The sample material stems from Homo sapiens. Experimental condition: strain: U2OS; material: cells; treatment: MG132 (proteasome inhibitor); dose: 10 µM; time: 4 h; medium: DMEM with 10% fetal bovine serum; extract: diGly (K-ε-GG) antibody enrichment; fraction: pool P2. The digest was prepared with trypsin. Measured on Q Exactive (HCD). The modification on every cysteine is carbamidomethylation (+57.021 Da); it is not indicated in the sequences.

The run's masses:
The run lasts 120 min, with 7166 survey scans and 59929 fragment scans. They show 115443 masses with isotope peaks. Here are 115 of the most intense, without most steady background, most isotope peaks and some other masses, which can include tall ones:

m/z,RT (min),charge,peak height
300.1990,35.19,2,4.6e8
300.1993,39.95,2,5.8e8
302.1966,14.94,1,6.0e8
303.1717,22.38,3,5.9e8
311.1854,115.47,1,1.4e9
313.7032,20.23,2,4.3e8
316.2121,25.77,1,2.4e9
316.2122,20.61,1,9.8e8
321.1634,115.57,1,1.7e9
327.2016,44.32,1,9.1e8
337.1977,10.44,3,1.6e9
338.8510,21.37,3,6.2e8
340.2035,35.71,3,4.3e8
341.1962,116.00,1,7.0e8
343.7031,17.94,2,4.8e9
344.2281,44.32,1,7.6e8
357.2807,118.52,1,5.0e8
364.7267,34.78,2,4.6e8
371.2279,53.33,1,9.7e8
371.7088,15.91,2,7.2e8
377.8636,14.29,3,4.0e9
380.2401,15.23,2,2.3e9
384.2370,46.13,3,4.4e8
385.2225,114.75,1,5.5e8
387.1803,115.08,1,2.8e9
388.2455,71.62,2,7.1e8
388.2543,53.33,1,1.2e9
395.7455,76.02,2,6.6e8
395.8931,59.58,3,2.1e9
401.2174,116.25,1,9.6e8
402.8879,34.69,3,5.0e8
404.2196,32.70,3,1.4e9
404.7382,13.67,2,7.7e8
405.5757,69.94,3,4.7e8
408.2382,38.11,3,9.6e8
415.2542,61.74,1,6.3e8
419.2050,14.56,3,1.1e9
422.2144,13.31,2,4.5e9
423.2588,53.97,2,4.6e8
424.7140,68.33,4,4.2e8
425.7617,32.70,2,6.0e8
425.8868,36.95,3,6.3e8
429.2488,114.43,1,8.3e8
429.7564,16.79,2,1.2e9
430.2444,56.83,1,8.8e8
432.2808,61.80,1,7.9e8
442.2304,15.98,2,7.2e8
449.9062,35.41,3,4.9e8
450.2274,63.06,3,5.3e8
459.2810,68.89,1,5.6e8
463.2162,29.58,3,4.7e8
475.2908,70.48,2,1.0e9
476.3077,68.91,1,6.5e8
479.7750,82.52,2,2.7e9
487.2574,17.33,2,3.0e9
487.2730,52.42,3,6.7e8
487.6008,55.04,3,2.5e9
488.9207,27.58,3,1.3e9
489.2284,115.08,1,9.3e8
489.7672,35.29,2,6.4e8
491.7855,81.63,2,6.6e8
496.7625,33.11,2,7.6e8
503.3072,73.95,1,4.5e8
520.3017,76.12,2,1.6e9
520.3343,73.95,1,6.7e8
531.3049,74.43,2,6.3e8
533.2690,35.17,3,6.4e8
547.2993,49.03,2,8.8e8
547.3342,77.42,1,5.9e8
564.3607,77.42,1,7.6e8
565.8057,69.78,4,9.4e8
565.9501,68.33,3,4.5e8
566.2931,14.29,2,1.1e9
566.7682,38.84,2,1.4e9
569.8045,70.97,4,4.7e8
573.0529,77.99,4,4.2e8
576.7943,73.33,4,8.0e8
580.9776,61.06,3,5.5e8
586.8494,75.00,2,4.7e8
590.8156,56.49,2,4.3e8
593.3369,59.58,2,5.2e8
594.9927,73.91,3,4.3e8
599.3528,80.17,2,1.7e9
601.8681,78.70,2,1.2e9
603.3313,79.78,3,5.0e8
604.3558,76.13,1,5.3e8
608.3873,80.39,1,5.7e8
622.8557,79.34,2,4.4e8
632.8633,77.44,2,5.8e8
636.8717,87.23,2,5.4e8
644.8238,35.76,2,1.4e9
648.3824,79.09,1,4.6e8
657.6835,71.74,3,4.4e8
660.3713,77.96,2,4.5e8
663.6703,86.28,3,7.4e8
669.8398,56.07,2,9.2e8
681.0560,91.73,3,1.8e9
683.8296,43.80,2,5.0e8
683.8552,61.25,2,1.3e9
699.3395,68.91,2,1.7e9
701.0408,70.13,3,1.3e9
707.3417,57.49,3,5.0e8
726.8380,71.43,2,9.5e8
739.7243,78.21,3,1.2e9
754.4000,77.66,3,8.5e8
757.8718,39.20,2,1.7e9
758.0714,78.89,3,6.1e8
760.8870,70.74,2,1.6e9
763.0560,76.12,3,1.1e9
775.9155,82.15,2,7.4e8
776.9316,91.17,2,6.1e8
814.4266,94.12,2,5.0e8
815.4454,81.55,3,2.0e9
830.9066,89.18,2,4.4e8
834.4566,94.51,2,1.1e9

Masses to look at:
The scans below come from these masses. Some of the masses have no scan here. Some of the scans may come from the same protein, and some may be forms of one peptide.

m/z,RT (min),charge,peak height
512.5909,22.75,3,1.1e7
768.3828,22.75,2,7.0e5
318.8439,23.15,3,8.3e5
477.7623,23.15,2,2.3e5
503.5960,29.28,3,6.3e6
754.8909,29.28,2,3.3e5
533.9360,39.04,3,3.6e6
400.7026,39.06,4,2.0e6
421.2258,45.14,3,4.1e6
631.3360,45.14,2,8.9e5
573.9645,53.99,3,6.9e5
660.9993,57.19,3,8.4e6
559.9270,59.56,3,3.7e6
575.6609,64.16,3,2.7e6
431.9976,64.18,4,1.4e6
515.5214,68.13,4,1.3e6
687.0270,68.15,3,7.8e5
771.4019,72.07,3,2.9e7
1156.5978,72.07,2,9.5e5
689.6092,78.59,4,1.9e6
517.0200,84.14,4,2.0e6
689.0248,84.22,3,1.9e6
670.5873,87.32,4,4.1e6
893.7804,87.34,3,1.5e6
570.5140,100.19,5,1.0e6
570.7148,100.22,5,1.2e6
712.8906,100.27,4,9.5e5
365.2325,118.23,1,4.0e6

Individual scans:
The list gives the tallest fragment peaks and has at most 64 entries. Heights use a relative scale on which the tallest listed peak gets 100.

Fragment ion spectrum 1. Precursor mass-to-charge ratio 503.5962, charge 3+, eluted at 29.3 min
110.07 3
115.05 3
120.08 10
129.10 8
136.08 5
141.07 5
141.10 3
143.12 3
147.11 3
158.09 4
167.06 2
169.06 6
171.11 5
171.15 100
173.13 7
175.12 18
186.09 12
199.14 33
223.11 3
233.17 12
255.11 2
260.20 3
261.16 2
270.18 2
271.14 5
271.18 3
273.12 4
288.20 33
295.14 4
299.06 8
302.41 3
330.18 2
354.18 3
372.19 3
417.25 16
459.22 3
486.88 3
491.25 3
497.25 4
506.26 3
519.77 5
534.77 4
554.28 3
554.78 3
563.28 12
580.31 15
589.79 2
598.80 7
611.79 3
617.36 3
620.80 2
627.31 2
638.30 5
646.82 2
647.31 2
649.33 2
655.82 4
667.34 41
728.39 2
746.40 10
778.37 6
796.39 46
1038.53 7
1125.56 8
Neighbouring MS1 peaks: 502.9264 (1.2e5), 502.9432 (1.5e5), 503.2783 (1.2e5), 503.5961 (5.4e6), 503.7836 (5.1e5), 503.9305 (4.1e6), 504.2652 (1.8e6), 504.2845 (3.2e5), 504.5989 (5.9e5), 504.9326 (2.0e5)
Proposed peptide: VVANSK(+114.04)ESYELR (confidence 99%)
What each peak is: 171.15 -> a2, 796.39 -> y6, 667.34 -> y5, 288.20 -> y2, 199.14 -> b2, 175.12 -> y1, 417.25 -> y3, 580.31 -> y4, 563.28 -> y8^2, 186.09 -> internal-AN, 1125.56 -> y8, 1038.53 -> y7, 778.37 -> y6-18, 136.08 -> Imm-Y, 519.77 -> y7^2, 171.11 -> internal-VA, 158.09 -> y1-17, 655.82 -> y10^2, 273.12 -> internal-ANS, 554.78 -> y8-18^2 13C, 372.19 -> internal-K(+114.04)E, 354.18 -> internal-K(+114.04)E-18, 554.28 -> y8-18^2, 271.18 -> y2-17, 143.12 -> internal-VA-28, 459.22 -> internal-SK(+114.04)E, 611.79 -> y9-17^2, 255.11 -> internal-ANS-18, 330.18 -> internal-SK(+114.04), 647.31 -> y10-17^2, 646.82 -> y10-18^2, 270.18 -> b3, 649.33 -> y5-18

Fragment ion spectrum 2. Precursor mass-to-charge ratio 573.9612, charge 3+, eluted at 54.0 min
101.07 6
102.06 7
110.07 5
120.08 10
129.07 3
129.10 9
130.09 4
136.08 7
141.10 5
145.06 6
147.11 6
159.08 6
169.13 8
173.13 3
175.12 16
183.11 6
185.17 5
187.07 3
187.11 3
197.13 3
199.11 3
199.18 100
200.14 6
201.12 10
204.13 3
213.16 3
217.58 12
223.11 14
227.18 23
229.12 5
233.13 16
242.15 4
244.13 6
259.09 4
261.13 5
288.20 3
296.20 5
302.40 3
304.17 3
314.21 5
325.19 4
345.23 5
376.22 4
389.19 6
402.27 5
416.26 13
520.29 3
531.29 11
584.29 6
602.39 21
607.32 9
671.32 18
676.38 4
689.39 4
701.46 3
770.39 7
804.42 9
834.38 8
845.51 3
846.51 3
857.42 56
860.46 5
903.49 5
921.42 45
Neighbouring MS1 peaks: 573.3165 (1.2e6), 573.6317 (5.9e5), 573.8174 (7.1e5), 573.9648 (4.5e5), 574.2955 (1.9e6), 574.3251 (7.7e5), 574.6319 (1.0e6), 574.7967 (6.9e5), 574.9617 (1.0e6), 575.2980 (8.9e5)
Proposed peptide: M(+15.99)LQLVEESK(+114.04)DAGIR at M+1 (confidence 80%); something unlisted (confidence 20%)
What each peak is: 233.13 -> a2, 175.12 -> y1, 416.26 -> y4, 531.29 -> y5, 102.06 -> Imm-E, 389.19 -> b3, 101.07 -> Imm-Q, 860.46 -> y7, 345.23 -> y3, 261.13 -> b2, 325.19 -> b3-64, 288.20 -> y2, 197.13 -> b2-64

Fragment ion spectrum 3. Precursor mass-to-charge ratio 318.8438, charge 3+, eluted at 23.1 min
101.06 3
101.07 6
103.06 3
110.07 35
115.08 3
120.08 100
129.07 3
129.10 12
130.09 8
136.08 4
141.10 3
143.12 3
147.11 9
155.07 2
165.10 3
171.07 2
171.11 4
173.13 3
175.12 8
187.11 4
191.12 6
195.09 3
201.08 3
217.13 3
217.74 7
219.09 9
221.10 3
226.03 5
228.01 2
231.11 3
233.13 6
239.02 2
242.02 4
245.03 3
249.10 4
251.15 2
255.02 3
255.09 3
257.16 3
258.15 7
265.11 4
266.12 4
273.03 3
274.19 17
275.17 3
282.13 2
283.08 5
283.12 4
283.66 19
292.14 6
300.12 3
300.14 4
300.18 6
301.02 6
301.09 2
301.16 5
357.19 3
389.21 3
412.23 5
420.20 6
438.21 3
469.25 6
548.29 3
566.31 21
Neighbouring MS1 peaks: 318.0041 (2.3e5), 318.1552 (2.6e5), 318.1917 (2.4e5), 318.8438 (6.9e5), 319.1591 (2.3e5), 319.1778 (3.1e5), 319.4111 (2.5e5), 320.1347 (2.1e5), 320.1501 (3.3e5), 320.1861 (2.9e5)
Proposed peptide: LGAFPGHQK (confidence 99%)
What each peak is: 120.08 -> Imm-F, 110.07 -> Imm-H, 566.31 -> y5, 283.66 -> y5^2, 129.10 -> y1-18, 147.11 -> y1, 130.09 -> y1-17, 258.15 -> y2-17, 292.14 -> internal-PGH, 101.07 -> Imm-Q, 469.25 -> y4, 420.20 -> internal-PGHQ, 412.23 -> y3, 171.11 -> b2, 266.12 -> internal-HQ, 143.12 -> a2, 129.07 -> internal-GA, 257.16 -> y2-18, 275.17 -> y2, 389.21 -> b4, 195.09 -> internal-GH, 357.19 -> y6^2

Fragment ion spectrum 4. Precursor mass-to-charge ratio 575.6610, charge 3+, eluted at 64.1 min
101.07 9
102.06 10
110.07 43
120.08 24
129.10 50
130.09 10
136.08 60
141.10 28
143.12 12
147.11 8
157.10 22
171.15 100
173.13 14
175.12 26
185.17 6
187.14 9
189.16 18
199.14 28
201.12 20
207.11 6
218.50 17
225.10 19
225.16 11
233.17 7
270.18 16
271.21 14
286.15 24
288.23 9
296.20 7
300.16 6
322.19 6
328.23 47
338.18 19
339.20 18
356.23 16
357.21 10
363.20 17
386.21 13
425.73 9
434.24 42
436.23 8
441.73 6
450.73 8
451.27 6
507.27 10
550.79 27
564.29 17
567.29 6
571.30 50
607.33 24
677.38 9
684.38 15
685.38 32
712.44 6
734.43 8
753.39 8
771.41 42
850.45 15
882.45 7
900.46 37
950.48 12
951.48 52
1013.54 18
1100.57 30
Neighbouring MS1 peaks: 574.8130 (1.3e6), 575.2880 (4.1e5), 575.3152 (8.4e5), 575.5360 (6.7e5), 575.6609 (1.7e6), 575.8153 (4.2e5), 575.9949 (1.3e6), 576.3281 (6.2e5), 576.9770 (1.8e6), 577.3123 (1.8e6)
Proposed peptide: K(+114.04)IGVLSLESLHASTR (confidence 99%)
What each peak is: 571.30 -> y5, 129.10 -> internal-GV-28, 328.23 -> a2, 110.07 -> Imm-H, 434.24 -> y4, 771.41 -> y7, 900.46 -> y8, 685.38 -> y13^2, 1100.57 -> y10, 550.79 -> y10^2, 175.12 -> y1, 286.15 -> y5^2, 607.33 -> y11^2, 157.10 -> internal-GV, 201.12 -> internal-LS, 338.18 -> internal-SLH, 339.20 -> b2-17, 1013.54 -> y9, 363.20 -> y3, 270.18 -> internal-IGV, 356.23 -> b2, 684.38 -> y6, 173.13 -> internal-LS-28, 386.21 -> y7^2, 507.27 -> y9^2, 357.21 -> internal-GVLS, 102.06 -> Imm-E, 450.73 -> y8^2, 882.45 -> y8-18, 712.44 -> b6, 322.19 -> internal-LHA, 441.73 -> y8-18^2

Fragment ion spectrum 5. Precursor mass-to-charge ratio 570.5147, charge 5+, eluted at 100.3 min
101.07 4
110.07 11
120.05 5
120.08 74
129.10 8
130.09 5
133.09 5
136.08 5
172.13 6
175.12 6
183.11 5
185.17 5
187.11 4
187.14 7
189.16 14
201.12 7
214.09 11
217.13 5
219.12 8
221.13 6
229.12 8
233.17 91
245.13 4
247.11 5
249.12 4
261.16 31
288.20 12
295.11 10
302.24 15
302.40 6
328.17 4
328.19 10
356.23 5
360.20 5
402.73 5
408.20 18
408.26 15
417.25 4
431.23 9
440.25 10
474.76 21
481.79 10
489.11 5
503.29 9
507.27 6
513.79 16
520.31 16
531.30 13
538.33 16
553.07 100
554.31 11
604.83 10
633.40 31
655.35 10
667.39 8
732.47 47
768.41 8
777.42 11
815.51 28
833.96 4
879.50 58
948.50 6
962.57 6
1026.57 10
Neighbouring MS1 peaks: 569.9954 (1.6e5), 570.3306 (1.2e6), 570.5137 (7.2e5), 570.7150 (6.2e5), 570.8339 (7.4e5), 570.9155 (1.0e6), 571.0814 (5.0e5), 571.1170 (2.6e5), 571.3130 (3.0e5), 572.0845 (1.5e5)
Proposed peptide: LDVLEQELK(+114.04)LPFTFLSGHIHELR (confidence 99%)
What each peak is: 120.08 -> Imm-F, 474.76 -> y8^2, 531.30 -> y9^2, 288.20 -> y2, 554.31 -> y4, 110.07 -> Imm-H, 777.42 -> y13^2, 328.19 -> b3, 604.83 -> y10^2, 655.35 -> y11^2, 229.12 -> b2, 667.39 -> y5, 768.41 -> y13-18^2, 201.12 -> a2, 948.50 -> y8, 175.12 -> y1, 402.73 -> y6^2, 101.07 -> Imm-Q, 417.25 -> y3, 833.96 -> y14^2

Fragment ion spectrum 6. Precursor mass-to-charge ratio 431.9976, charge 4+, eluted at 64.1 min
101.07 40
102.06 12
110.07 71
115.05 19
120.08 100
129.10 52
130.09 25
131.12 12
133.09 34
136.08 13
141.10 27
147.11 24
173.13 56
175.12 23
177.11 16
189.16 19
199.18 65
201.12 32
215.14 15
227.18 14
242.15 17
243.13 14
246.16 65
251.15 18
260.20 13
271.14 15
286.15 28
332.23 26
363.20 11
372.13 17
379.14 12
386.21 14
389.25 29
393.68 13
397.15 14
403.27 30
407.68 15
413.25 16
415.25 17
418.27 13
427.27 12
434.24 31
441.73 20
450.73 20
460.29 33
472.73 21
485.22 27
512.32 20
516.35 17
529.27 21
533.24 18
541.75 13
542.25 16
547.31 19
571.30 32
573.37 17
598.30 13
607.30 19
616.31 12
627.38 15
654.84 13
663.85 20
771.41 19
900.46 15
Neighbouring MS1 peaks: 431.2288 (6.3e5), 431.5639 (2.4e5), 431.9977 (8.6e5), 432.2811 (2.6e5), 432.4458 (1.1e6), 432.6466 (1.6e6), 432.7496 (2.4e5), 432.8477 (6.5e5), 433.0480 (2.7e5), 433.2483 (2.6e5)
The same neutral mass as scan 4, at another charge and at about the same time. The peaks in common include that scan's y3, y4, y5, y5^2, y7, y7^2, y8 and y8^2.
Proposed peptide: K(+114.04)IGVLSLESLHASTR (confidence 99%)
What each peak is: 110.07 -> Imm-H, 571.30 -> y5, 434.24 -> y4, 286.15 -> y5^2, 175.12 -> y1, 441.73 -> y8-18^2, 450.73 -> y8^2, 512.32 -> b4, 771.41 -> y7, 413.25 -> b3, 900.46 -> y8, 386.21 -> y7^2, 102.06 -> Imm-E, 363.20 -> y3

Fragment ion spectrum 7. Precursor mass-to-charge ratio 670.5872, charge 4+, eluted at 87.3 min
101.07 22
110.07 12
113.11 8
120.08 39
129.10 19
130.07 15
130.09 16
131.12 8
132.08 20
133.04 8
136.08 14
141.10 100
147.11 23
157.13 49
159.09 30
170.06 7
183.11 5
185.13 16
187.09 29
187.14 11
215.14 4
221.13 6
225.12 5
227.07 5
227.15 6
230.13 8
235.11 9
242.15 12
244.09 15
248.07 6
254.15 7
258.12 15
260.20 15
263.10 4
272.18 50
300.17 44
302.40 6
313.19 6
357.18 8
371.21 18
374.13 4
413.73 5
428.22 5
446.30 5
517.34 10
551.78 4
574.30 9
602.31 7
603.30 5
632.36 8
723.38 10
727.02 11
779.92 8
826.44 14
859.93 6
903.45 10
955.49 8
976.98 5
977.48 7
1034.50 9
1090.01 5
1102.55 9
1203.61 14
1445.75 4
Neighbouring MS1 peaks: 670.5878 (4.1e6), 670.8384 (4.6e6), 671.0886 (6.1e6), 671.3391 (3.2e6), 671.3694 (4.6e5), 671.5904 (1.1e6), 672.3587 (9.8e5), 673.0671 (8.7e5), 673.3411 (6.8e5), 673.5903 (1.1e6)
Proposed peptide: LWALQDFSCLK(+114.04)TFEGHDASVLK (confidence 99%)
What each peak is: 272.18 -> a2, 157.13 -> internal-AL-28, 300.17 -> b2, 120.08 -> Imm-F, 159.09 -> Imm-W, 147.11 -> y1, 101.07 -> Imm-Q, 129.10 -> y1-18, 371.21 -> b3, 185.13 -> internal-AL, 130.09 -> y1-17, 244.09 -> internal-QD, 258.12 -> internal-WA, 260.20 -> y2, 1203.61 -> y11, 826.44 -> y8, 110.07 -> Imm-H, 242.15 -> internal-LQ, 903.45 -> y15^2, 723.38 -> y12^2, 517.34 -> y5, 1102.55 -> y10, 235.11 -> internal-FS, 1034.50 -> y17^2, 779.92 -> y13^2, 133.04 -> Imm-C(cam), 632.36 -> y6, 955.49 -> y9, 230.13 -> internal-WA-28, 357.18 -> internal-LQD, 602.31 -> y11^2, 977.48 -> y16^2 13C, 248.07 -> internal-SC, 859.93 -> y14^2, 313.19 -> internal-ALQ, 413.73 -> y8^2, 446.30 -> y4, 976.98 -> y16^2, 428.22 -> internal-ALQD, 1090.01 -> y18-17^2, 263.10 -> internal-DF, 215.14 -> y4-17^2, 551.78 -> y10^2, 1445.75 -> y12

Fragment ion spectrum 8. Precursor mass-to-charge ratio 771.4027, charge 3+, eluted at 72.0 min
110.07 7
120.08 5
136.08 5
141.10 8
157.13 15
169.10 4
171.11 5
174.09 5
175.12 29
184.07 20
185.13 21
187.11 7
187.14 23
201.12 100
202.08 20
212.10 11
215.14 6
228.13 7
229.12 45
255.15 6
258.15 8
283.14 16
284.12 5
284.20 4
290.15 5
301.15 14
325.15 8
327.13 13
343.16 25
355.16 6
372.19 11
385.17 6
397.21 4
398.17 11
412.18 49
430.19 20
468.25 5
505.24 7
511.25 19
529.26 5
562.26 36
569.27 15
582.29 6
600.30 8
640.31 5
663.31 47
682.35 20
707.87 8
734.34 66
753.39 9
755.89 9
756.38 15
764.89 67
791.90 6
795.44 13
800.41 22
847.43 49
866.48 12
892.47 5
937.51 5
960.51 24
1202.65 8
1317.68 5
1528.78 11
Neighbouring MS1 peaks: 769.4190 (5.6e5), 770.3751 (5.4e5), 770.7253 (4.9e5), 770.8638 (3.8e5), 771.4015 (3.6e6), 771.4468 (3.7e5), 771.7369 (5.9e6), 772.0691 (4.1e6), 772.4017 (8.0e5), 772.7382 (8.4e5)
Proposed peptide: DINSVAIAPNDK(+114.04)LLATGSQDR (confidence 99%)
What each peak is: 201.12 -> a2, 764.89 -> y13^2, 734.34 -> y7, 412.18 -> b4-18, 847.43 -> y8, 663.31 -> y6, 229.12 -> b2, 562.26 -> y5, 175.12 -> y1, 343.16 -> b3, 960.51 -> y9, 800.41 -> y14^2, 185.13 -> internal-AI, 184.07 -> internal-NS-18, 430.19 -> b4, 682.35 -> internal-PNDK(+114.04)L, 202.08 -> internal-NS, 511.25 -> b5-18, 283.14 -> internal-APN, 157.13 -> internal-AI-28, 756.38 -> y13-17^2, 569.27 -> internal-PNDK(+114.04), 301.15 -> internal-NSV, 327.13 -> internal-PND, 795.44 -> internal-PNDK(+114.04)LL, 1528.78 -> y13, 372.19 -> internal-NSVA, 212.10 -> internal-PN, 398.17 -> internal-APND, 755.89 -> y13-18^2, 141.10 -> internal-AP-28, 258.15 -> internal-SVA, 1202.65 -> y10, 600.30 -> b6, 325.15 -> b3-18, 228.13 -> internal-IN, 505.24 -> y4, 187.11 -> internal-SV, 791.90 -> y14-17^2, 582.29 -> b6-18, 290.15 -> y2, 174.09 -> internal-NS-28, 1317.68 -> y11, 171.11 -> internal-VA, 892.47 -> y16^2, 529.26 -> b5, 284.20 -> internal-VAI, 169.10 -> internal-AP

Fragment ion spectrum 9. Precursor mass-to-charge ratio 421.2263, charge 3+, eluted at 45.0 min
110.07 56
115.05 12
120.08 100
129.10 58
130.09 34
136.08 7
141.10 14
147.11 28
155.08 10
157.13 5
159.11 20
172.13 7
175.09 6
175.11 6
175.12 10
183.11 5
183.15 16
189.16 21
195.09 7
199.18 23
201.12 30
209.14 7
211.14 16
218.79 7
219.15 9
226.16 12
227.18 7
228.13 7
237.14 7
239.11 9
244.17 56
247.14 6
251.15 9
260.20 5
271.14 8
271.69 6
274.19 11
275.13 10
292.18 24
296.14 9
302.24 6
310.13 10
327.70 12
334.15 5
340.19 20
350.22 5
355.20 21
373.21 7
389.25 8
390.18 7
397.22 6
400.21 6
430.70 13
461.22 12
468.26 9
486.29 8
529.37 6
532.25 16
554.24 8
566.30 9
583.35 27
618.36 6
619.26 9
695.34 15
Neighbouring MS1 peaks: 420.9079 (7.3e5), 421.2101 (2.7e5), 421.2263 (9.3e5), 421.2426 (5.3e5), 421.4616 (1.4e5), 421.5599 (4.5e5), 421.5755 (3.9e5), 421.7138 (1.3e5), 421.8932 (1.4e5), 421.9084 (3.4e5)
Proposed peptide: K(+114.04)M(+15.99)AAFPLEPK (confidence 99%)
What each peak is: 120.08 -> Imm-F, 129.10 -> y1-18, 244.17 -> y2, 130.09 -> y1-17, 147.11 -> y1, 583.35 -> y5, 292.18 -> y5^2, 355.20 -> y3-18, 340.19 -> internal-PLE, 532.25 -> b4, 226.16 -> y2-18, 461.22 -> b3, 468.26 -> b4-64, 486.29 -> y4, 373.21 -> y3, 390.18 -> b2, 397.22 -> b3-64

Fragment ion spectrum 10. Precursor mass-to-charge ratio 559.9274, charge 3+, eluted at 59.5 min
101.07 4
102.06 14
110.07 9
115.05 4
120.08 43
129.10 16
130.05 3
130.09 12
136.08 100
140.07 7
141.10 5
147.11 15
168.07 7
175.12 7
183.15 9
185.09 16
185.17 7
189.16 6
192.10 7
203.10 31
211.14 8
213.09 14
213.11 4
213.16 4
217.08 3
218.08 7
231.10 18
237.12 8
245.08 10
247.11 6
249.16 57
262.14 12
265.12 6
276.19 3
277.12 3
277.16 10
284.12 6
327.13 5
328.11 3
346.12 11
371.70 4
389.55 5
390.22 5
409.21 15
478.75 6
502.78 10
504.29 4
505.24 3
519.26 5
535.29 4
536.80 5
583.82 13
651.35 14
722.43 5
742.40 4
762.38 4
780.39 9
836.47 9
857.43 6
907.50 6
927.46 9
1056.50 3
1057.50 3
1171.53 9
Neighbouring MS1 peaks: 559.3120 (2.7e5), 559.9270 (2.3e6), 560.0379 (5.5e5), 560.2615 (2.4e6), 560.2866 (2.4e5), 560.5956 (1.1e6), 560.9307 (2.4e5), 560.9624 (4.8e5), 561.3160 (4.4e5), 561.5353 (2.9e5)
Proposed peptide: LYTEDEFEK(+114.04)FDK (confidence 99%)
What each peak is: 136.08 -> Imm-Y, 249.16 -> a2, 120.08 -> Imm-F, 203.10 -> internal-TE-28, 231.10 -> internal-TE, 129.10 -> y1-18, 147.11 -> y1, 409.21 -> y3, 651.35 -> y4, 213.09 -> internal-TE-18, 102.06 -> Imm-E, 262.14 -> y2, 130.09 -> y1-17, 346.12 -> internal-TED, 277.16 -> b2, 245.08 -> internal-ED, 927.46 -> y6, 1171.53 -> y8, 780.39 -> y5, 237.12 -> internal-YT-28, 265.12 -> internal-YT, 247.11 -> internal-YT-18, 390.22 -> internal-K(+114.04)F, 519.26 -> internal-FEK(+114.04), 762.38 -> y5-18, 277.12 -> internal-EF, 1057.50 -> y7 13C, 217.08 -> internal-ED-28, 1056.50 -> y7, 328.11 -> internal-TED-18, 505.24 -> internal-K(+114.04)FD

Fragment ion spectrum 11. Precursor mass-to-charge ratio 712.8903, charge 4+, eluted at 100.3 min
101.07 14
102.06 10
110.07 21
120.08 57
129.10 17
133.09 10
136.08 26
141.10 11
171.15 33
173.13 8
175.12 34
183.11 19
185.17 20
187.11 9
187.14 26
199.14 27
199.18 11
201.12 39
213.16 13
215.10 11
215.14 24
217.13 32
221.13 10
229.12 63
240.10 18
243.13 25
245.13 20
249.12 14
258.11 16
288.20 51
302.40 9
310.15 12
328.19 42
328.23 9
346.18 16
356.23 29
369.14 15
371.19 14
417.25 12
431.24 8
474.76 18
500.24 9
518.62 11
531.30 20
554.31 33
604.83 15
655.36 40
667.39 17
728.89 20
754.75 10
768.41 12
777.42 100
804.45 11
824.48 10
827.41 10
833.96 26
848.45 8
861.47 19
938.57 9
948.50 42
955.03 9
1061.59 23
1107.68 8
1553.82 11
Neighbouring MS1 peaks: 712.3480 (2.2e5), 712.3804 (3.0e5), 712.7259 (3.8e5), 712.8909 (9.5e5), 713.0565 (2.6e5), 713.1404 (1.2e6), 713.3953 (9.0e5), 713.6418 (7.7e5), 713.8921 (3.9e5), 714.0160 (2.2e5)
The same neutral mass as scan 5, in a different charge state and at about the same time. Shared peaks include that scan's y5, y8, y8^2, y9^2, y10^2, y11^2, y13^2 and y14^2.
Proposed peptide: LDVLEQELK(+114.04)LPFTFLSGHIHELR (confidence 99%)
What each peak is: 777.42 -> y13^2, 229.12 -> b2, 120.08 -> Imm-F, 288.20 -> y2, 328.19 -> b3, 948.50 -> y8, 655.36 -> y11^2, 201.12 -> a2, 175.12 -> y1, 554.31 -> y4, 217.13 -> internal-PF-28, 356.23 -> internal-LK(+114.04), 833.96 -> y14^2, 243.13 -> internal-LE, 215.14 -> internal-LE-28, 1061.59 -> y9, 110.07 -> Imm-H, 728.89 -> y12^2, 185.17 -> internal-VL-28, 531.30 -> y9^2, 245.13 -> internal-PF, 861.47 -> y7, 474.76 -> y8^2, 240.10 -> internal-EQ-18, 667.39 -> y5, 346.18 -> internal-PFT, 258.11 -> internal-EQ, 604.83 -> y10^2, 371.19 -> internal-LEQ, 101.07 -> Imm-Q, 249.12 -> internal-FT, 213.16 -> internal-VL, 417.25 -> y3, 768.41 -> y13-18^2, 1553.82 -> y13, 215.10 -> internal-DV, 804.45 -> y6, 518.62 -> y13^3, 827.41 -> b7, 102.06 -> Imm-E, 221.13 -> internal-FT-28, 500.24 -> internal-LEQE, 328.23 -> internal-LK(+114.04)-28, 955.03 -> y15^2, 187.11 -> internal-DV-28, 431.24 -> y7^2

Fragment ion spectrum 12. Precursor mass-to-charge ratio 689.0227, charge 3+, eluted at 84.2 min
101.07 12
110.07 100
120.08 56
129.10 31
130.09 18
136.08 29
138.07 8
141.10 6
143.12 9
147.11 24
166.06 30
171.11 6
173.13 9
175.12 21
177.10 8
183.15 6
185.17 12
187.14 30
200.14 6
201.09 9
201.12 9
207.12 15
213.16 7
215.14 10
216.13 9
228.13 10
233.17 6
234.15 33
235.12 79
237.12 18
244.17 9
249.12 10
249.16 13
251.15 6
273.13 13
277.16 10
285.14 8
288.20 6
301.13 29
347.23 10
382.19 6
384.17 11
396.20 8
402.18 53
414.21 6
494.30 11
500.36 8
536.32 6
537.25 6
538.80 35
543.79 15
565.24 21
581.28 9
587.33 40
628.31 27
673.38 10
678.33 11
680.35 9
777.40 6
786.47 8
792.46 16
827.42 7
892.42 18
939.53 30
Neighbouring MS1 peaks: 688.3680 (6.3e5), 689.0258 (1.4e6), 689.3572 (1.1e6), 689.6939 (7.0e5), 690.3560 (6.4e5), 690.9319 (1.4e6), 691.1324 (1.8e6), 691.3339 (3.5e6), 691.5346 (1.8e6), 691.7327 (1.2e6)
Proposed peptide: TYHYLVDPHFAQVFLSK (confidence 99%)
What each peak is: 110.07 -> Imm-H, 235.12 -> internal-PH, 120.08 -> Imm-F, 402.18 -> b3, 587.33 -> y10^2, 538.80 -> y9^2, 234.15 -> y2, 129.10 -> y1-18, 939.53 -> y8, 301.13 -> internal-YH, 136.08 -> Imm-Y, 147.11 -> y1, 565.24 -> b4, 130.09 -> y1-17, 237.12 -> a2, 892.42 -> b7, 792.46 -> y7, 207.12 -> internal-PH-28, 249.16 -> internal-YL-28, 273.13 -> internal-YH-28, 101.07 -> Imm-Q, 185.17 -> internal-LV-28, 494.30 -> y4, 678.33 -> b5, 384.17 -> b3-18, 347.23 -> y3, 228.13 -> internal-QV, 277.16 -> internal-YL, 201.12 -> internal-LS, 581.28 -> internal-PHFAQ, 680.35 -> internal-PHFAQV, 216.13 -> y2-18, 173.13 -> internal-LS-28, 285.14 -> internal-HF, 213.16 -> internal-LV, 537.25 -> a4, 414.21 -> internal-HYL, 777.40 -> b6, 382.19 -> internal-PHF, 200.14 -> internal-QV-28

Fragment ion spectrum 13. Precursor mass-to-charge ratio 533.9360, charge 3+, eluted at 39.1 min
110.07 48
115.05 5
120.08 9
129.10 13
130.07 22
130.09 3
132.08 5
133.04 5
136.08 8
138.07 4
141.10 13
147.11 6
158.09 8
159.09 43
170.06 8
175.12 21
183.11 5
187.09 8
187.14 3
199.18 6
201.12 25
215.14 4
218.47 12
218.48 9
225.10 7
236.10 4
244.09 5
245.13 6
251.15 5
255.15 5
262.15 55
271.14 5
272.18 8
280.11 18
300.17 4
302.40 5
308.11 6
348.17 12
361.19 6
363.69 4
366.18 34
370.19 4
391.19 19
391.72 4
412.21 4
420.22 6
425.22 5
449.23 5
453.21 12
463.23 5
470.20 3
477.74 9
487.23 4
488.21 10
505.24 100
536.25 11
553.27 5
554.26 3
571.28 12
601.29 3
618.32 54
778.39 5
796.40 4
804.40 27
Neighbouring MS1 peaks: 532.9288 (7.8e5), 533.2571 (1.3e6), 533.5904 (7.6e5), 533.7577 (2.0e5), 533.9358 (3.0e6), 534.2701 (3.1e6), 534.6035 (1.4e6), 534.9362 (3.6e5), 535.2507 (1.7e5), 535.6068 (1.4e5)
Proposed peptide: DLHSTK(+114.04)WLNESR (confidence 99%)
What each peak is: 505.24 -> y4, 262.15 -> y2, 618.32 -> y5, 110.07 -> Imm-H, 159.09 -> Imm-W, 366.18 -> b3, 804.40 -> y6, 201.12 -> a2, 175.12 -> y1, 391.19 -> y3, 348.17 -> b3-18, 453.21 -> b4, 536.25 -> b5-18, 488.21 -> y4-17, 272.18 -> internal-WL-28, 158.09 -> y1-17, 225.10 -> internal-HS, 245.13 -> y2-17, 244.09 -> internal-NE, 778.39 -> b6-18, 251.15 -> internal-LH, 796.40 -> b6, 300.17 -> internal-WL, 487.23 -> y4-18, 554.26 -> b5, 601.29 -> y5-17

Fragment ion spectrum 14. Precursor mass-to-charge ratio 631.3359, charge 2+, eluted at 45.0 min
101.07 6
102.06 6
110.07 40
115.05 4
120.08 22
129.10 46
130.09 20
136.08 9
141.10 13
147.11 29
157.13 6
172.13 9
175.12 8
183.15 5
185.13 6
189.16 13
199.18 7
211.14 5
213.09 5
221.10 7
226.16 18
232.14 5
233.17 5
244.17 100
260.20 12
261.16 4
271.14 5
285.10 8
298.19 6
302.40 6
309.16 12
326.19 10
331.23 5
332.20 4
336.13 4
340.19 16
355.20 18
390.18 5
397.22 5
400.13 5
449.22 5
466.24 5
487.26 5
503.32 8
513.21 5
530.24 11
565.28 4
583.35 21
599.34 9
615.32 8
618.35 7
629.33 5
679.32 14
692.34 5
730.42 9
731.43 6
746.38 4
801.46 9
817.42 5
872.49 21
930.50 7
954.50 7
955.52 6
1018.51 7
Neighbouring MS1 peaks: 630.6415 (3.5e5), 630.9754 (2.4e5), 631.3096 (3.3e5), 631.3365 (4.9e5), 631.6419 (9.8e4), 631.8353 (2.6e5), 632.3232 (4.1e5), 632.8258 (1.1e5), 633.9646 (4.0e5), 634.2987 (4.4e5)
Same neutral mass as scan 9, at another charge and at about the same time. The peaks in common include that scan's b2, y1, y2 and y5.
Proposed peptide: K(+114.04)M(+15.99)AAFPLEPK (confidence 99%)
What each peak is: 244.17 -> y2, 129.10 -> y1-18, 147.11 -> y1, 120.08 -> Imm-F, 872.49 -> y8, 583.35 -> y5, 130.09 -> y1-17, 226.16 -> y2-18, 355.20 -> y3-18, 340.19 -> internal-PLE, 679.32 -> b5, 326.19 -> b2-64, 801.46 -> y7, 599.34 -> precursor-64^2, 730.42 -> y6, 615.32 -> b5-64, 1018.51 -> b8, 954.50 -> b8-64, 102.06 -> Imm-E, 955.52 -> y9-64, 487.26 -> internal-FPLE, 397.22 -> b3-64, 390.18 -> b2

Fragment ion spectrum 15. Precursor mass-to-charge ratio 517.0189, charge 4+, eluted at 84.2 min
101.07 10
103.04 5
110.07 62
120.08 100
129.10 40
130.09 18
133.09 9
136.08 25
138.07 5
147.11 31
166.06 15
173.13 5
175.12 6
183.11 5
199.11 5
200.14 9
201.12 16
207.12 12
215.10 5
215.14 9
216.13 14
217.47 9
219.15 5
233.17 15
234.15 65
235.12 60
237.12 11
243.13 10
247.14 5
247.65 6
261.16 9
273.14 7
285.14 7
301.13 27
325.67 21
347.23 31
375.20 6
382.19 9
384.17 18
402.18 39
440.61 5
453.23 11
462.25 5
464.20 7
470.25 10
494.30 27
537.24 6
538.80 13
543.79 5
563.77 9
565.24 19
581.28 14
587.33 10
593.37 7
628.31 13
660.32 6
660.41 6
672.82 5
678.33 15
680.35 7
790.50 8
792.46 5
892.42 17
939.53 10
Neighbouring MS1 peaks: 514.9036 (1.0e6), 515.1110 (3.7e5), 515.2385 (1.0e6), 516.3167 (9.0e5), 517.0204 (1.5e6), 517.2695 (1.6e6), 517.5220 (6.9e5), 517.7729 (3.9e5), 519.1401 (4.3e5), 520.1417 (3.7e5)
The same neutral mass as scan 12, at another charge and at about the same time. The peaks in common include that scan's y1, y2, y3, y4, y7, y8, y9^2 and y10^2.
Proposed peptide: TYHYLVDPHFAQVFLSK (confidence 99%)
What each peak is: 120.08 -> Imm-F, 234.15 -> y2, 110.07 -> Imm-H, 235.12 -> internal-PH, 129.10 -> y1-18, 402.18 -> b3, 147.11 -> y1, 347.23 -> y3, 494.30 -> y4, 301.13 -> internal-YH, 136.08 -> Imm-Y, 565.24 -> b4, 130.09 -> y1-17, 384.17 -> b3-18, 892.42 -> b7, 201.12 -> internal-LS, 678.33 -> b5, 233.17 -> internal-FL-28, 216.13 -> y2-18, 581.28 -> internal-PHFAQ, 538.80 -> y9^2, 207.12 -> internal-PH-28, 453.23 -> internal-PHFA, 237.12 -> a2, 587.33 -> y10^2, 101.07 -> Imm-Q, 939.53 -> y8, 261.16 -> internal-FL, 382.19 -> internal-PHF, 563.77 -> b9^2, 464.20 -> internal-YHY, 285.14 -> internal-HF, 593.37 -> y5, 273.14 -> internal-YH-28, 680.35 -> internal-PHFAQV, 247.65 -> y4^2, 660.32 -> b5-18, 537.24 -> a4, 375.20 -> internal-QVF, 672.82 -> b11^2, 247.14 -> internal-VF, 219.15 -> internal-VF-28, 173.13 -> internal-LS-28, 792.46 -> y7, 215.10 -> internal-VD, 183.11 -> internal-LS-18

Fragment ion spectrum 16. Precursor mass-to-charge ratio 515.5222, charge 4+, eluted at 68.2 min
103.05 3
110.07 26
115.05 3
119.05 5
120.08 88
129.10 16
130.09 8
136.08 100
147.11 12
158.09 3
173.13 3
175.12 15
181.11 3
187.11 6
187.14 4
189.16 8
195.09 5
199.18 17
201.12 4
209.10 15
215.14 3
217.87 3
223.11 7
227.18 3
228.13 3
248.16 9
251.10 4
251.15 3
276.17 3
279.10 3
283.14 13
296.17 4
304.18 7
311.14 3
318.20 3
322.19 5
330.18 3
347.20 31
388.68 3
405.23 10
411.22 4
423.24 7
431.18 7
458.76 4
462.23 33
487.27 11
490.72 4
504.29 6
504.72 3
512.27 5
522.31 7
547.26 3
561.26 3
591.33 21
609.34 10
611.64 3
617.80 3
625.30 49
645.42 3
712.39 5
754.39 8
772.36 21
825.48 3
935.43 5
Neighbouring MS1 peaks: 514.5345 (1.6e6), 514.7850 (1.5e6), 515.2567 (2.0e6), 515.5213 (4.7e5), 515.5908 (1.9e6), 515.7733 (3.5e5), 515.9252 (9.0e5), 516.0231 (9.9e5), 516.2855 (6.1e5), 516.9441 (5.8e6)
Proposed peptide: LLDGTHQQHGFLSLTYTK (confidence 90%)
What each peak is: 136.08 -> Imm-Y, 120.08 -> Imm-F, 110.07 -> Imm-H, 199.18 -> a2, 129.10 -> y1-18, 147.11 -> y1, 248.16 -> y2, 130.09 -> y1-17, 304.18 -> y5-18^2, 195.09 -> internal-HG, 512.27 -> y4, 712.39 -> y6, 411.22 -> y3, 201.12 -> internal-LS, 187.14 -> internal-LT-28, 227.18 -> b2, 825.48 -> y7, 173.13 -> internal-LS-28, 215.14 -> internal-LT, 611.64 -> y16^3, 617.80 -> b11^2
Probable second peptide in the scan: HALTVSYFYDATR (3+, m/z 515.26): 175.12 -> y1, 209.10 -> b2, 276.17 -> y2, 322.19 -> b3, 347.20 -> y3, 423.24 -> b4, 462.23 -> y4, 522.31 -> b5, 609.34 -> b6, 625.30 -> y5, 772.36 -> y6, 935.43 -> y7

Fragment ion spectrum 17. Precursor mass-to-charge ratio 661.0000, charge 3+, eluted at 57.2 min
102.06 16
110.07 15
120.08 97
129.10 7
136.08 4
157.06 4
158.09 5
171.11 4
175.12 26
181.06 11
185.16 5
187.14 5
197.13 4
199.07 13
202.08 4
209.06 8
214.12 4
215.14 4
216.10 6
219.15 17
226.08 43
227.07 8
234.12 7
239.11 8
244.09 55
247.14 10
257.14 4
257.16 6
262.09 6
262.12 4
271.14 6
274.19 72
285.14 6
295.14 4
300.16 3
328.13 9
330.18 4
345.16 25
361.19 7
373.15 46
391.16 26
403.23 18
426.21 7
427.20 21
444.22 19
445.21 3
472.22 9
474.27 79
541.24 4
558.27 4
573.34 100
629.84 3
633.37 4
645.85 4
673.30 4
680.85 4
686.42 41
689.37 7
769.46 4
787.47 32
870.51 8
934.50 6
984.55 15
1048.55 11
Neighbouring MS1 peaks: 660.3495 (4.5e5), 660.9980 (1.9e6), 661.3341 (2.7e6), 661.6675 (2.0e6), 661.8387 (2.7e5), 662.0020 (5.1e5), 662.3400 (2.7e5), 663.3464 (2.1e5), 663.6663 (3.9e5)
Proposed peptide: ENFVNSK(+114.04)NM(+15.99)TLVAEVR (confidence 99%)
What each peak is: 573.34 -> y5, 120.08 -> Imm-F, 474.27 -> y4, 274.19 -> y2, 244.09 -> b2, 373.15 -> b3-18, 226.08 -> b2-18, 686.42 -> y6, 787.47 -> y7, 175.12 -> y1, 391.16 -> b3, 444.22 -> internal-NSK(+114.04), 403.23 -> y3, 219.15 -> internal-FV-28, 102.06 -> a1, 984.55 -> y9-64, 1048.55 -> y9, 247.14 -> internal-FV, 472.22 -> b4-18, 870.51 -> y8-64, 227.07 -> b2-17, 234.12 -> internal-NF-28, 426.21 -> internal-NSK(+114.04)-18, 361.19 -> internal-NFV, 689.37 -> y11^2, 262.09 -> internal-NM(+15.99), 257.16 -> y2-17, 216.10 -> a2, 934.50 -> y8, 187.14 -> internal-TL-28, 158.09 -> y1-17, 558.27 -> internal-NSK(+114.04)N, 171.11 -> internal-VA, 330.18 -> internal-SK(+114.04), 202.08 -> internal-NS, 645.85 -> y10^2, 680.85 -> y11-17^2, 769.46 -> y7-18, 197.13 -> internal-TL-18, 215.14 -> internal-TL, 214.12 -> internal-VN, 673.30 -> b6-18, 262.12 -> internal-NF, 300.16 -> internal-VAE

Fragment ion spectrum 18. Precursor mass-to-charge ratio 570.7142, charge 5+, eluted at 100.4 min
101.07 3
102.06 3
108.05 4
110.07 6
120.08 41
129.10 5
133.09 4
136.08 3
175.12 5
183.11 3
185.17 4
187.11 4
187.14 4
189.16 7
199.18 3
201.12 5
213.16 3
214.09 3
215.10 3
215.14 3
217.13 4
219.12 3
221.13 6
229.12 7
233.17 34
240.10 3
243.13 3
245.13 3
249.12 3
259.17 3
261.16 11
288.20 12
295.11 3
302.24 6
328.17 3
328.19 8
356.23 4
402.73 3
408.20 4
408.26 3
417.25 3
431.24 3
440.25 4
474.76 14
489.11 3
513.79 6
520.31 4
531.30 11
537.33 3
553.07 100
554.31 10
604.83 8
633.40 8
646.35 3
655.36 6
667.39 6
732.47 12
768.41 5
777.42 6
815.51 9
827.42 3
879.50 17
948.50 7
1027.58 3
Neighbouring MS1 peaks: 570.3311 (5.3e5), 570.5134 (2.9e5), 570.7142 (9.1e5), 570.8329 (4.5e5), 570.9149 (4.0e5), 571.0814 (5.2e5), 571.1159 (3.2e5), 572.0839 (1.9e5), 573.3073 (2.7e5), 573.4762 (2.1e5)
Proposed peptide: LDVLEQELK(+114.04)LPFTFLSGHIHELR at M+1 (confidence 99%)
What each peak is: 120.08 -> Imm-F, 474.76 -> y8^2, 288.20 -> y2, 531.30 -> y9^2, 554.31 -> y4, 604.83 -> y10^2, 328.19 -> b3, 229.12 -> b2, 948.50 -> y8, 110.07 -> Imm-H, 655.36 -> y11^2, 667.39 -> y5, 777.42 -> y13^2, 175.12 -> y1, 768.41 -> y13-18^2, 201.12 -> a2, 646.35 -> y11-18^2, 431.24 -> y7^2, 102.06 -> Imm-E, 402.73 -> y6^2, 417.25 -> y3, 101.07 -> Imm-Q, 827.42 -> b7

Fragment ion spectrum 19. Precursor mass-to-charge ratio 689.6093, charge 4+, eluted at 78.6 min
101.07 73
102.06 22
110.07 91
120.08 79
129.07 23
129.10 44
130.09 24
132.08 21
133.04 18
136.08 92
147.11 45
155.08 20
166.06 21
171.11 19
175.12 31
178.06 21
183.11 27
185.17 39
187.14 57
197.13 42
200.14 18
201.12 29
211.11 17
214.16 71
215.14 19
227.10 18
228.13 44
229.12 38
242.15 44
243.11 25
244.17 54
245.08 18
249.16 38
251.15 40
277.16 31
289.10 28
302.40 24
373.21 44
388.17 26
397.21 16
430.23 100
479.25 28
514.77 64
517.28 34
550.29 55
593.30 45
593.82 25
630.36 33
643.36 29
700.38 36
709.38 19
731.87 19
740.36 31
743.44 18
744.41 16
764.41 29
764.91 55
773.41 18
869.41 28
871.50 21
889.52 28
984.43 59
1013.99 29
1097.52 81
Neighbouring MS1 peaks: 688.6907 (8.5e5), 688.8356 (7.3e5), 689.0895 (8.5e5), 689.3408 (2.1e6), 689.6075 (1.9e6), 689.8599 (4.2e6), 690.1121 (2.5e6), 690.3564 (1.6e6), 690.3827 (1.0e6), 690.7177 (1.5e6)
Proposed peptide: QIATK(+114.04)VHPGGTVNQILDEFYGPEK (confidence 90%)
What each peak is: 430.23 -> y4, 136.08 -> Imm-Y, 110.07 -> Imm-H, 1097.52 -> y9, 120.08 -> Imm-F, 101.07 -> a1, 214.16 -> a2, 984.43 -> y8, 764.91 -> b14-17^2, 593.30 -> y5, 147.11 -> y1, 129.10 -> y1-18, 242.15 -> b2, 373.21 -> y3, 229.12 -> internal-LD, 700.38 -> b13-18^2, 740.36 -> y6, 201.12 -> internal-TV, 764.41 -> b14-18^2, 643.36 -> b12-18^2, 869.41 -> y7, 183.11 -> internal-TV-18, 593.82 -> b11-18^2, 243.11 -> internal-NQ, 130.09 -> y1-17, 102.06 -> Imm-E, 155.08 -> internal-PG, 709.38 -> b13^2, 227.10 -> internal-PE, 773.41 -> b14^2, 245.08 -> internal-DE, 397.21 -> b4-17
Probable second peptide in the scan: HIHQALQEAAVQLLGVEGR (3+, m/z 690.38): 175.12 -> y1, 251.15 -> b2, 517.28 -> y5, 630.36 -> y6, 743.44 -> y7, 871.50 -> y8

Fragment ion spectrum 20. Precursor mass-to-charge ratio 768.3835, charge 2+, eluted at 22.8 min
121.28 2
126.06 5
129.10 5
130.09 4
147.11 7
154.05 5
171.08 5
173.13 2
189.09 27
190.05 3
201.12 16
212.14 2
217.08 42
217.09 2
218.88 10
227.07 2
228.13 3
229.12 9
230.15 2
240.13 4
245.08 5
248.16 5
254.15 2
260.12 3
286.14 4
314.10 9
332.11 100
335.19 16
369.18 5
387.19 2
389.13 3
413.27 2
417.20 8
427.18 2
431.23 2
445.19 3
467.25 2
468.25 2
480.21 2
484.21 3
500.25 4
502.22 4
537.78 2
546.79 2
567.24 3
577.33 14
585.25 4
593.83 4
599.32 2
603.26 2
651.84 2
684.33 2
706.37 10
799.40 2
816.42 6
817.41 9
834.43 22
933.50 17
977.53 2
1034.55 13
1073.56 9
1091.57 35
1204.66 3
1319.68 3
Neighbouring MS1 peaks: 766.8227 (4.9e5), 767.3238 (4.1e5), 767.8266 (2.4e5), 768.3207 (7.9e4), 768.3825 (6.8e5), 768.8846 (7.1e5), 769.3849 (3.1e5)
Proposed peptide: SEDLGTVQEK(+114.04)STK (confidence 99%)
What each peak is: 332.11 -> b3, 217.08 -> b2, 1091.57 -> y9, 189.09 -> a2, 834.43 -> y6, 933.50 -> y7, 201.12 -> internal-TV, 335.19 -> y3, 577.33 -> y4, 1034.55 -> y8, 706.37 -> y5, 314.10 -> b3-18, 1073.56 -> y9-18, 817.41 -> y6-17, 229.12 -> internal-DL, 417.20 -> a4, 147.11 -> y1, 816.42 -> y6-18, 248.16 -> y2, 245.08 -> internal-ED, 129.10 -> y1-18, 286.14 -> internal-DLG, 500.25 -> internal-QEK(+114.04), 502.22 -> b5, 130.09 -> y1-17, 585.25 -> b6-18, 593.83 -> y10-18^2, 445.19 -> b4, 228.13 -> internal-VQ, 1204.66 -> y10, 1319.68 -> y11, 484.21 -> b5-18, 387.19 -> internal-DLGT, 684.33 -> b7-18, 603.26 -> b6, 427.18 -> b4-18, 227.07 -> internal-ED-18, 173.13 -> internal-TV-28, 230.15 -> y2-18, 599.32 -> internal-VQEK(+114.04), 431.23 -> internal-K(+114.04)ST, 467.25 -> y7^2

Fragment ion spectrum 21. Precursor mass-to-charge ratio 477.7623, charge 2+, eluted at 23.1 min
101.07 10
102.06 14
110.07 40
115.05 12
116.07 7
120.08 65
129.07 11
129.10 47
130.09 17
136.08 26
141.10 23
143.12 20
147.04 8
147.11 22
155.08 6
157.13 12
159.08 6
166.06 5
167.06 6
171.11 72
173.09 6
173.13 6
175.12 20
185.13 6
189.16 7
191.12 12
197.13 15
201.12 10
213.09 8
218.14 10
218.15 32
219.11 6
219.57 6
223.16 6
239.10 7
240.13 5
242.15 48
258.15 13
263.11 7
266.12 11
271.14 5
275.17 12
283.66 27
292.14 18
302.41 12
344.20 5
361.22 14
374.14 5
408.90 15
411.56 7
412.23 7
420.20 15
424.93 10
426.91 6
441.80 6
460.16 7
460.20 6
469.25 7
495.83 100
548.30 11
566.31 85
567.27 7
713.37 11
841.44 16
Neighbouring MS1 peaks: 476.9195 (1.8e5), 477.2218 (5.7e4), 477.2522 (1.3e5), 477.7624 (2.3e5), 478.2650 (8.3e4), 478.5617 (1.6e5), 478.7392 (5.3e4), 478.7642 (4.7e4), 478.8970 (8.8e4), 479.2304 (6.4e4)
The same neutral mass as scan 3, in a different charge state and at about the same time. Recurring here: that scan's b2, y1, y2, y3, y4, y5 and y5^2.
Proposed peptide: LGAFPGHQK (confidence 99%)
What each peak is: 566.31 -> y5, 171.11 -> b2, 120.08 -> Imm-F, 242.15 -> b3, 129.10 -> y1-18, 110.07 -> Imm-H, 283.66 -> y5^2, 147.11 -> y1, 143.12 -> a2, 292.14 -> internal-PGH, 130.09 -> y1-17, 841.44 -> y8, 420.20 -> internal-PGHQ, 258.15 -> y2-17, 191.12 -> internal-AF-28, 275.17 -> y2, 713.37 -> y6, 266.12 -> internal-HQ, 129.07 -> internal-GA, 101.07 -> Imm-Q, 469.25 -> y4, 412.23 -> y3, 219.11 -> internal-AF, 155.08 -> internal-PG

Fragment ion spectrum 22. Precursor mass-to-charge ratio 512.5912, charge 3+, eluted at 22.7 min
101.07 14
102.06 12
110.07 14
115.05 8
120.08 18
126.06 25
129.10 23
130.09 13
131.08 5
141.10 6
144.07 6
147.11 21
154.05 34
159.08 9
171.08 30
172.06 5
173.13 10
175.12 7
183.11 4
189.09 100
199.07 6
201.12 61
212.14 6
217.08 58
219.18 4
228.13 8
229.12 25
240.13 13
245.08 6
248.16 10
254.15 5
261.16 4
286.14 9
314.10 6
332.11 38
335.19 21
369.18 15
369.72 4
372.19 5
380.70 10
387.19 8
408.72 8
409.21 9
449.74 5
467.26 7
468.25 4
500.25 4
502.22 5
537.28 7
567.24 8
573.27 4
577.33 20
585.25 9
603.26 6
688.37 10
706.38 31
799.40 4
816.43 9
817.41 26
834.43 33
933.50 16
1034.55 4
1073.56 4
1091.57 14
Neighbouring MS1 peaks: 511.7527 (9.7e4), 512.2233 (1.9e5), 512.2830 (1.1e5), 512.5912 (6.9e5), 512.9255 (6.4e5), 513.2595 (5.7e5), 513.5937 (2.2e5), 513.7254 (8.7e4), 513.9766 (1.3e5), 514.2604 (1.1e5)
The same neutral mass as scan 20, at another charge and at about the same time. Recurring here: that scan's y3, y4, y5, y6, y7, y7^2, y8 and y9.
Proposed peptide: SEDLGTVQEK(+114.04)STK (confidence 99%)
What each peak is: 189.09 -> a2, 201.12 -> internal-TV, 217.08 -> b2, 332.11 -> b3, 834.43 -> y6, 706.38 -> y5, 817.41 -> y6-17, 229.12 -> internal-DL, 129.10 -> y1-18, 335.19 -> y3, 147.11 -> y1, 577.33 -> y4, 933.50 -> y7, 1091.57 -> y9, 101.07 -> Imm-Q, 130.09 -> y1-17, 102.06 -> Imm-E, 688.37 -> y5-18, 248.16 -> y2, 173.13 -> internal-TV-28, 409.21 -> y6-17^2, 159.08 -> internal-GT, 585.25 -> b6-18, 286.14 -> internal-DLG, 816.43 -> y6-18, 408.72 -> y6-18^2, 228.13 -> internal-VQ, 387.19 -> internal-DLGT, 467.26 -> y7^2, 537.28 -> y9-18^2, 245.08 -> internal-ED, 314.10 -> b3-18, 199.07 -> b2-18, 603.26 -> b6, 372.19 -> internal-EK(+114.04), 502.22 -> b5, 131.08 -> internal-GT-28, 183.11 -> internal-TV-18, 1034.55 -> y8, 1073.56 -> y9-18, 500.25 -> internal-QEK(+114.04)

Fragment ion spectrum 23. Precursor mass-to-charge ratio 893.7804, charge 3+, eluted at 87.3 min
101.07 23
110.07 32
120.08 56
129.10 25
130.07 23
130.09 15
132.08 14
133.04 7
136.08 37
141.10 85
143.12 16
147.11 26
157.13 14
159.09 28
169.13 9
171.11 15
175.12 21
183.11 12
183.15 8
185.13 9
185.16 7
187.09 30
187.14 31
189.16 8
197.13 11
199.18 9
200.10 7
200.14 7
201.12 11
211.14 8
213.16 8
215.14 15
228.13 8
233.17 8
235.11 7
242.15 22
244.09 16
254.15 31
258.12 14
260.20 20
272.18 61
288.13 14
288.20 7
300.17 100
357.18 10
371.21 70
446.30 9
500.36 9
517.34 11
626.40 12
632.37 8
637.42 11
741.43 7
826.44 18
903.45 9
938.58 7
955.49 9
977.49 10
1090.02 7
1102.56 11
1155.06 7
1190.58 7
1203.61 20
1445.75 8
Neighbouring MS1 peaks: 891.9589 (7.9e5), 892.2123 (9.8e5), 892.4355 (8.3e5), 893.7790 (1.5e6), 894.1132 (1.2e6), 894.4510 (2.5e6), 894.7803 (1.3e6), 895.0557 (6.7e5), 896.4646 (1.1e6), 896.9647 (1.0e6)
Same neutral mass as scan 7, in a different charge state and at about the same time. Recurring here: that scan's y5, y6, y8, y9, y10, y11, y12 and y15^2.
Proposed peptide: LWALQDFSCLK(+114.04)TFEGHDASVLK (confidence 99%)
What each peak is: 300.17 -> b2, 371.21 -> b3, 272.18 -> a2, 120.08 -> Imm-F, 110.07 -> Imm-H, 159.09 -> Imm-W, 147.11 -> y1, 129.10 -> y1-18, 101.07 -> Imm-Q, 242.15 -> internal-LQ, 260.20 -> y2, 1203.61 -> y11, 826.44 -> y8, 244.09 -> internal-QD, 130.09 -> y1-17, 215.14 -> y4-17^2, 157.13 -> internal-AL-28, 258.12 -> internal-WA, 1102.56 -> y10, 517.34 -> y5, 357.18 -> internal-LQD, 446.30 -> y4, 185.13 -> internal-AL, 955.49 -> y9, 903.45 -> y15^2, 1445.75 -> y12, 213.16 -> internal-VL, 632.37 -> y6, 133.04 -> Imm-C(cam), 235.11 -> internal-FS, 1155.06 -> y19^2, 1190.58 -> y20^2, 1090.02 -> y18-17^2, 185.16 -> internal-VL-28

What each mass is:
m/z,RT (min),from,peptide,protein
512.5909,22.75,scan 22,SEDLGTVQEK(+114.04)STK,VPS13B
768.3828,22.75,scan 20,SEDLGTVQEK(+114.04)STK,VPS13B
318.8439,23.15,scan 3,LGAFPGHQK,VPS13B
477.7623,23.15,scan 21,LGAFPGHQK,VPS13B
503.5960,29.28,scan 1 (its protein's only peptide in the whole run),VVANSK(+114.04)ESYELR,RPL22 (rests on one peptide)
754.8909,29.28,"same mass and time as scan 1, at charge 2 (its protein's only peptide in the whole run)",VVANSK(+114.04)ESYELR,RPL22 (rests on one peptide)
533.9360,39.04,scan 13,DLHSTK(+114.04)WLNESR,VPS13B
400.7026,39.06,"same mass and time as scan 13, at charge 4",DLHSTK(+114.04)WLNESR,VPS13B
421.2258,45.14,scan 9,K(+114.04)M(+15.99)AAFPLEPK,DHX33
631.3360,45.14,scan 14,K(+114.04)M(+15.99)AAFPLEPK,DHX33
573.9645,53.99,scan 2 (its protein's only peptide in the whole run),M(+15.99)LQLVEESK(+114.04)DAGIR at M+1 (uncertain),"SNAP25 (or a close relative), if the peptide is right (rests on one peptide)"
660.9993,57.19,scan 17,ENFVNSK(+114.04)NM(+15.99)TLVAEVR,DHX33
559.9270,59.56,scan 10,LYTEDEFEK(+114.04)FDK,DHX33
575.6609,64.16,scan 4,K(+114.04)IGVLSLESLHASTR,VPS13B
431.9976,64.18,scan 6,K(+114.04)IGVLSLESLHASTR,VPS13B
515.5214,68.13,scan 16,LLDGTHQQHGFLSLTYTK,VPS13B
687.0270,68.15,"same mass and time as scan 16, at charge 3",LLDGTHQQHGFLSLTYTK,VPS13B
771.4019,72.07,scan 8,DINSVAIAPNDK(+114.04)LLATGSQDR,TBL3
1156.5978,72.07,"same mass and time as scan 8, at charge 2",DINSVAIAPNDK(+114.04)LLATGSQDR,TBL3
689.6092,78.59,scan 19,QIATK(+114.04)VHPGGTVNQILDEFYGPEK,VPS13B
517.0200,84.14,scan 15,TYHYLVDPHFAQVFLSK,VPS13B
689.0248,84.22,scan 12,TYHYLVDPHFAQVFLSK,VPS13B
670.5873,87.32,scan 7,LWALQDFSCLK(+114.04)TFEGHDASVLK,TBL3
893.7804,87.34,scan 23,LWALQDFSCLK(+114.04)TFEGHDASVLK,TBL3
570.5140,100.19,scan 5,LDVLEQELK(+114.04)LPFTFLSGHIHELR,VPS13B
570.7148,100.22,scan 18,LDVLEQELK(+114.04)LPFTFLSGHIHELR at M+1,VPS13B
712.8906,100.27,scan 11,LDVLEQELK(+114.04)LPFTFLSGHIHELR,VPS13B
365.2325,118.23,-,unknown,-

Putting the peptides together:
- Scans 3, 4, 5, 6, 11, 12, 13, 15, 16, 18, 19, 20, 21 and 22: 8 peptides of Intermembrane lipid transfer protein VPS13B (VPS13B, Q7Z7G8). These scans cover residues 44-66, 563-575, 903-914, 1438-1455, 1912-1926, 2918-2941, 3078-3086 and 3992-4008 of its 4022 residues.
- Scans 7, 8 and 23: 2 peptides of Transducin beta-like protein 3 (TBL3, Q12788). These scans cover residues 481-501 and 547-568 of its 808 residues.
- Scans 9, 10, 14 and 17: 3 peptides of ATP-dependent RNA helicase DHX33 (DHX33, Q9H6R0). These scans cover residues 417-428, 496-505 and 581-596 of its 707 residues.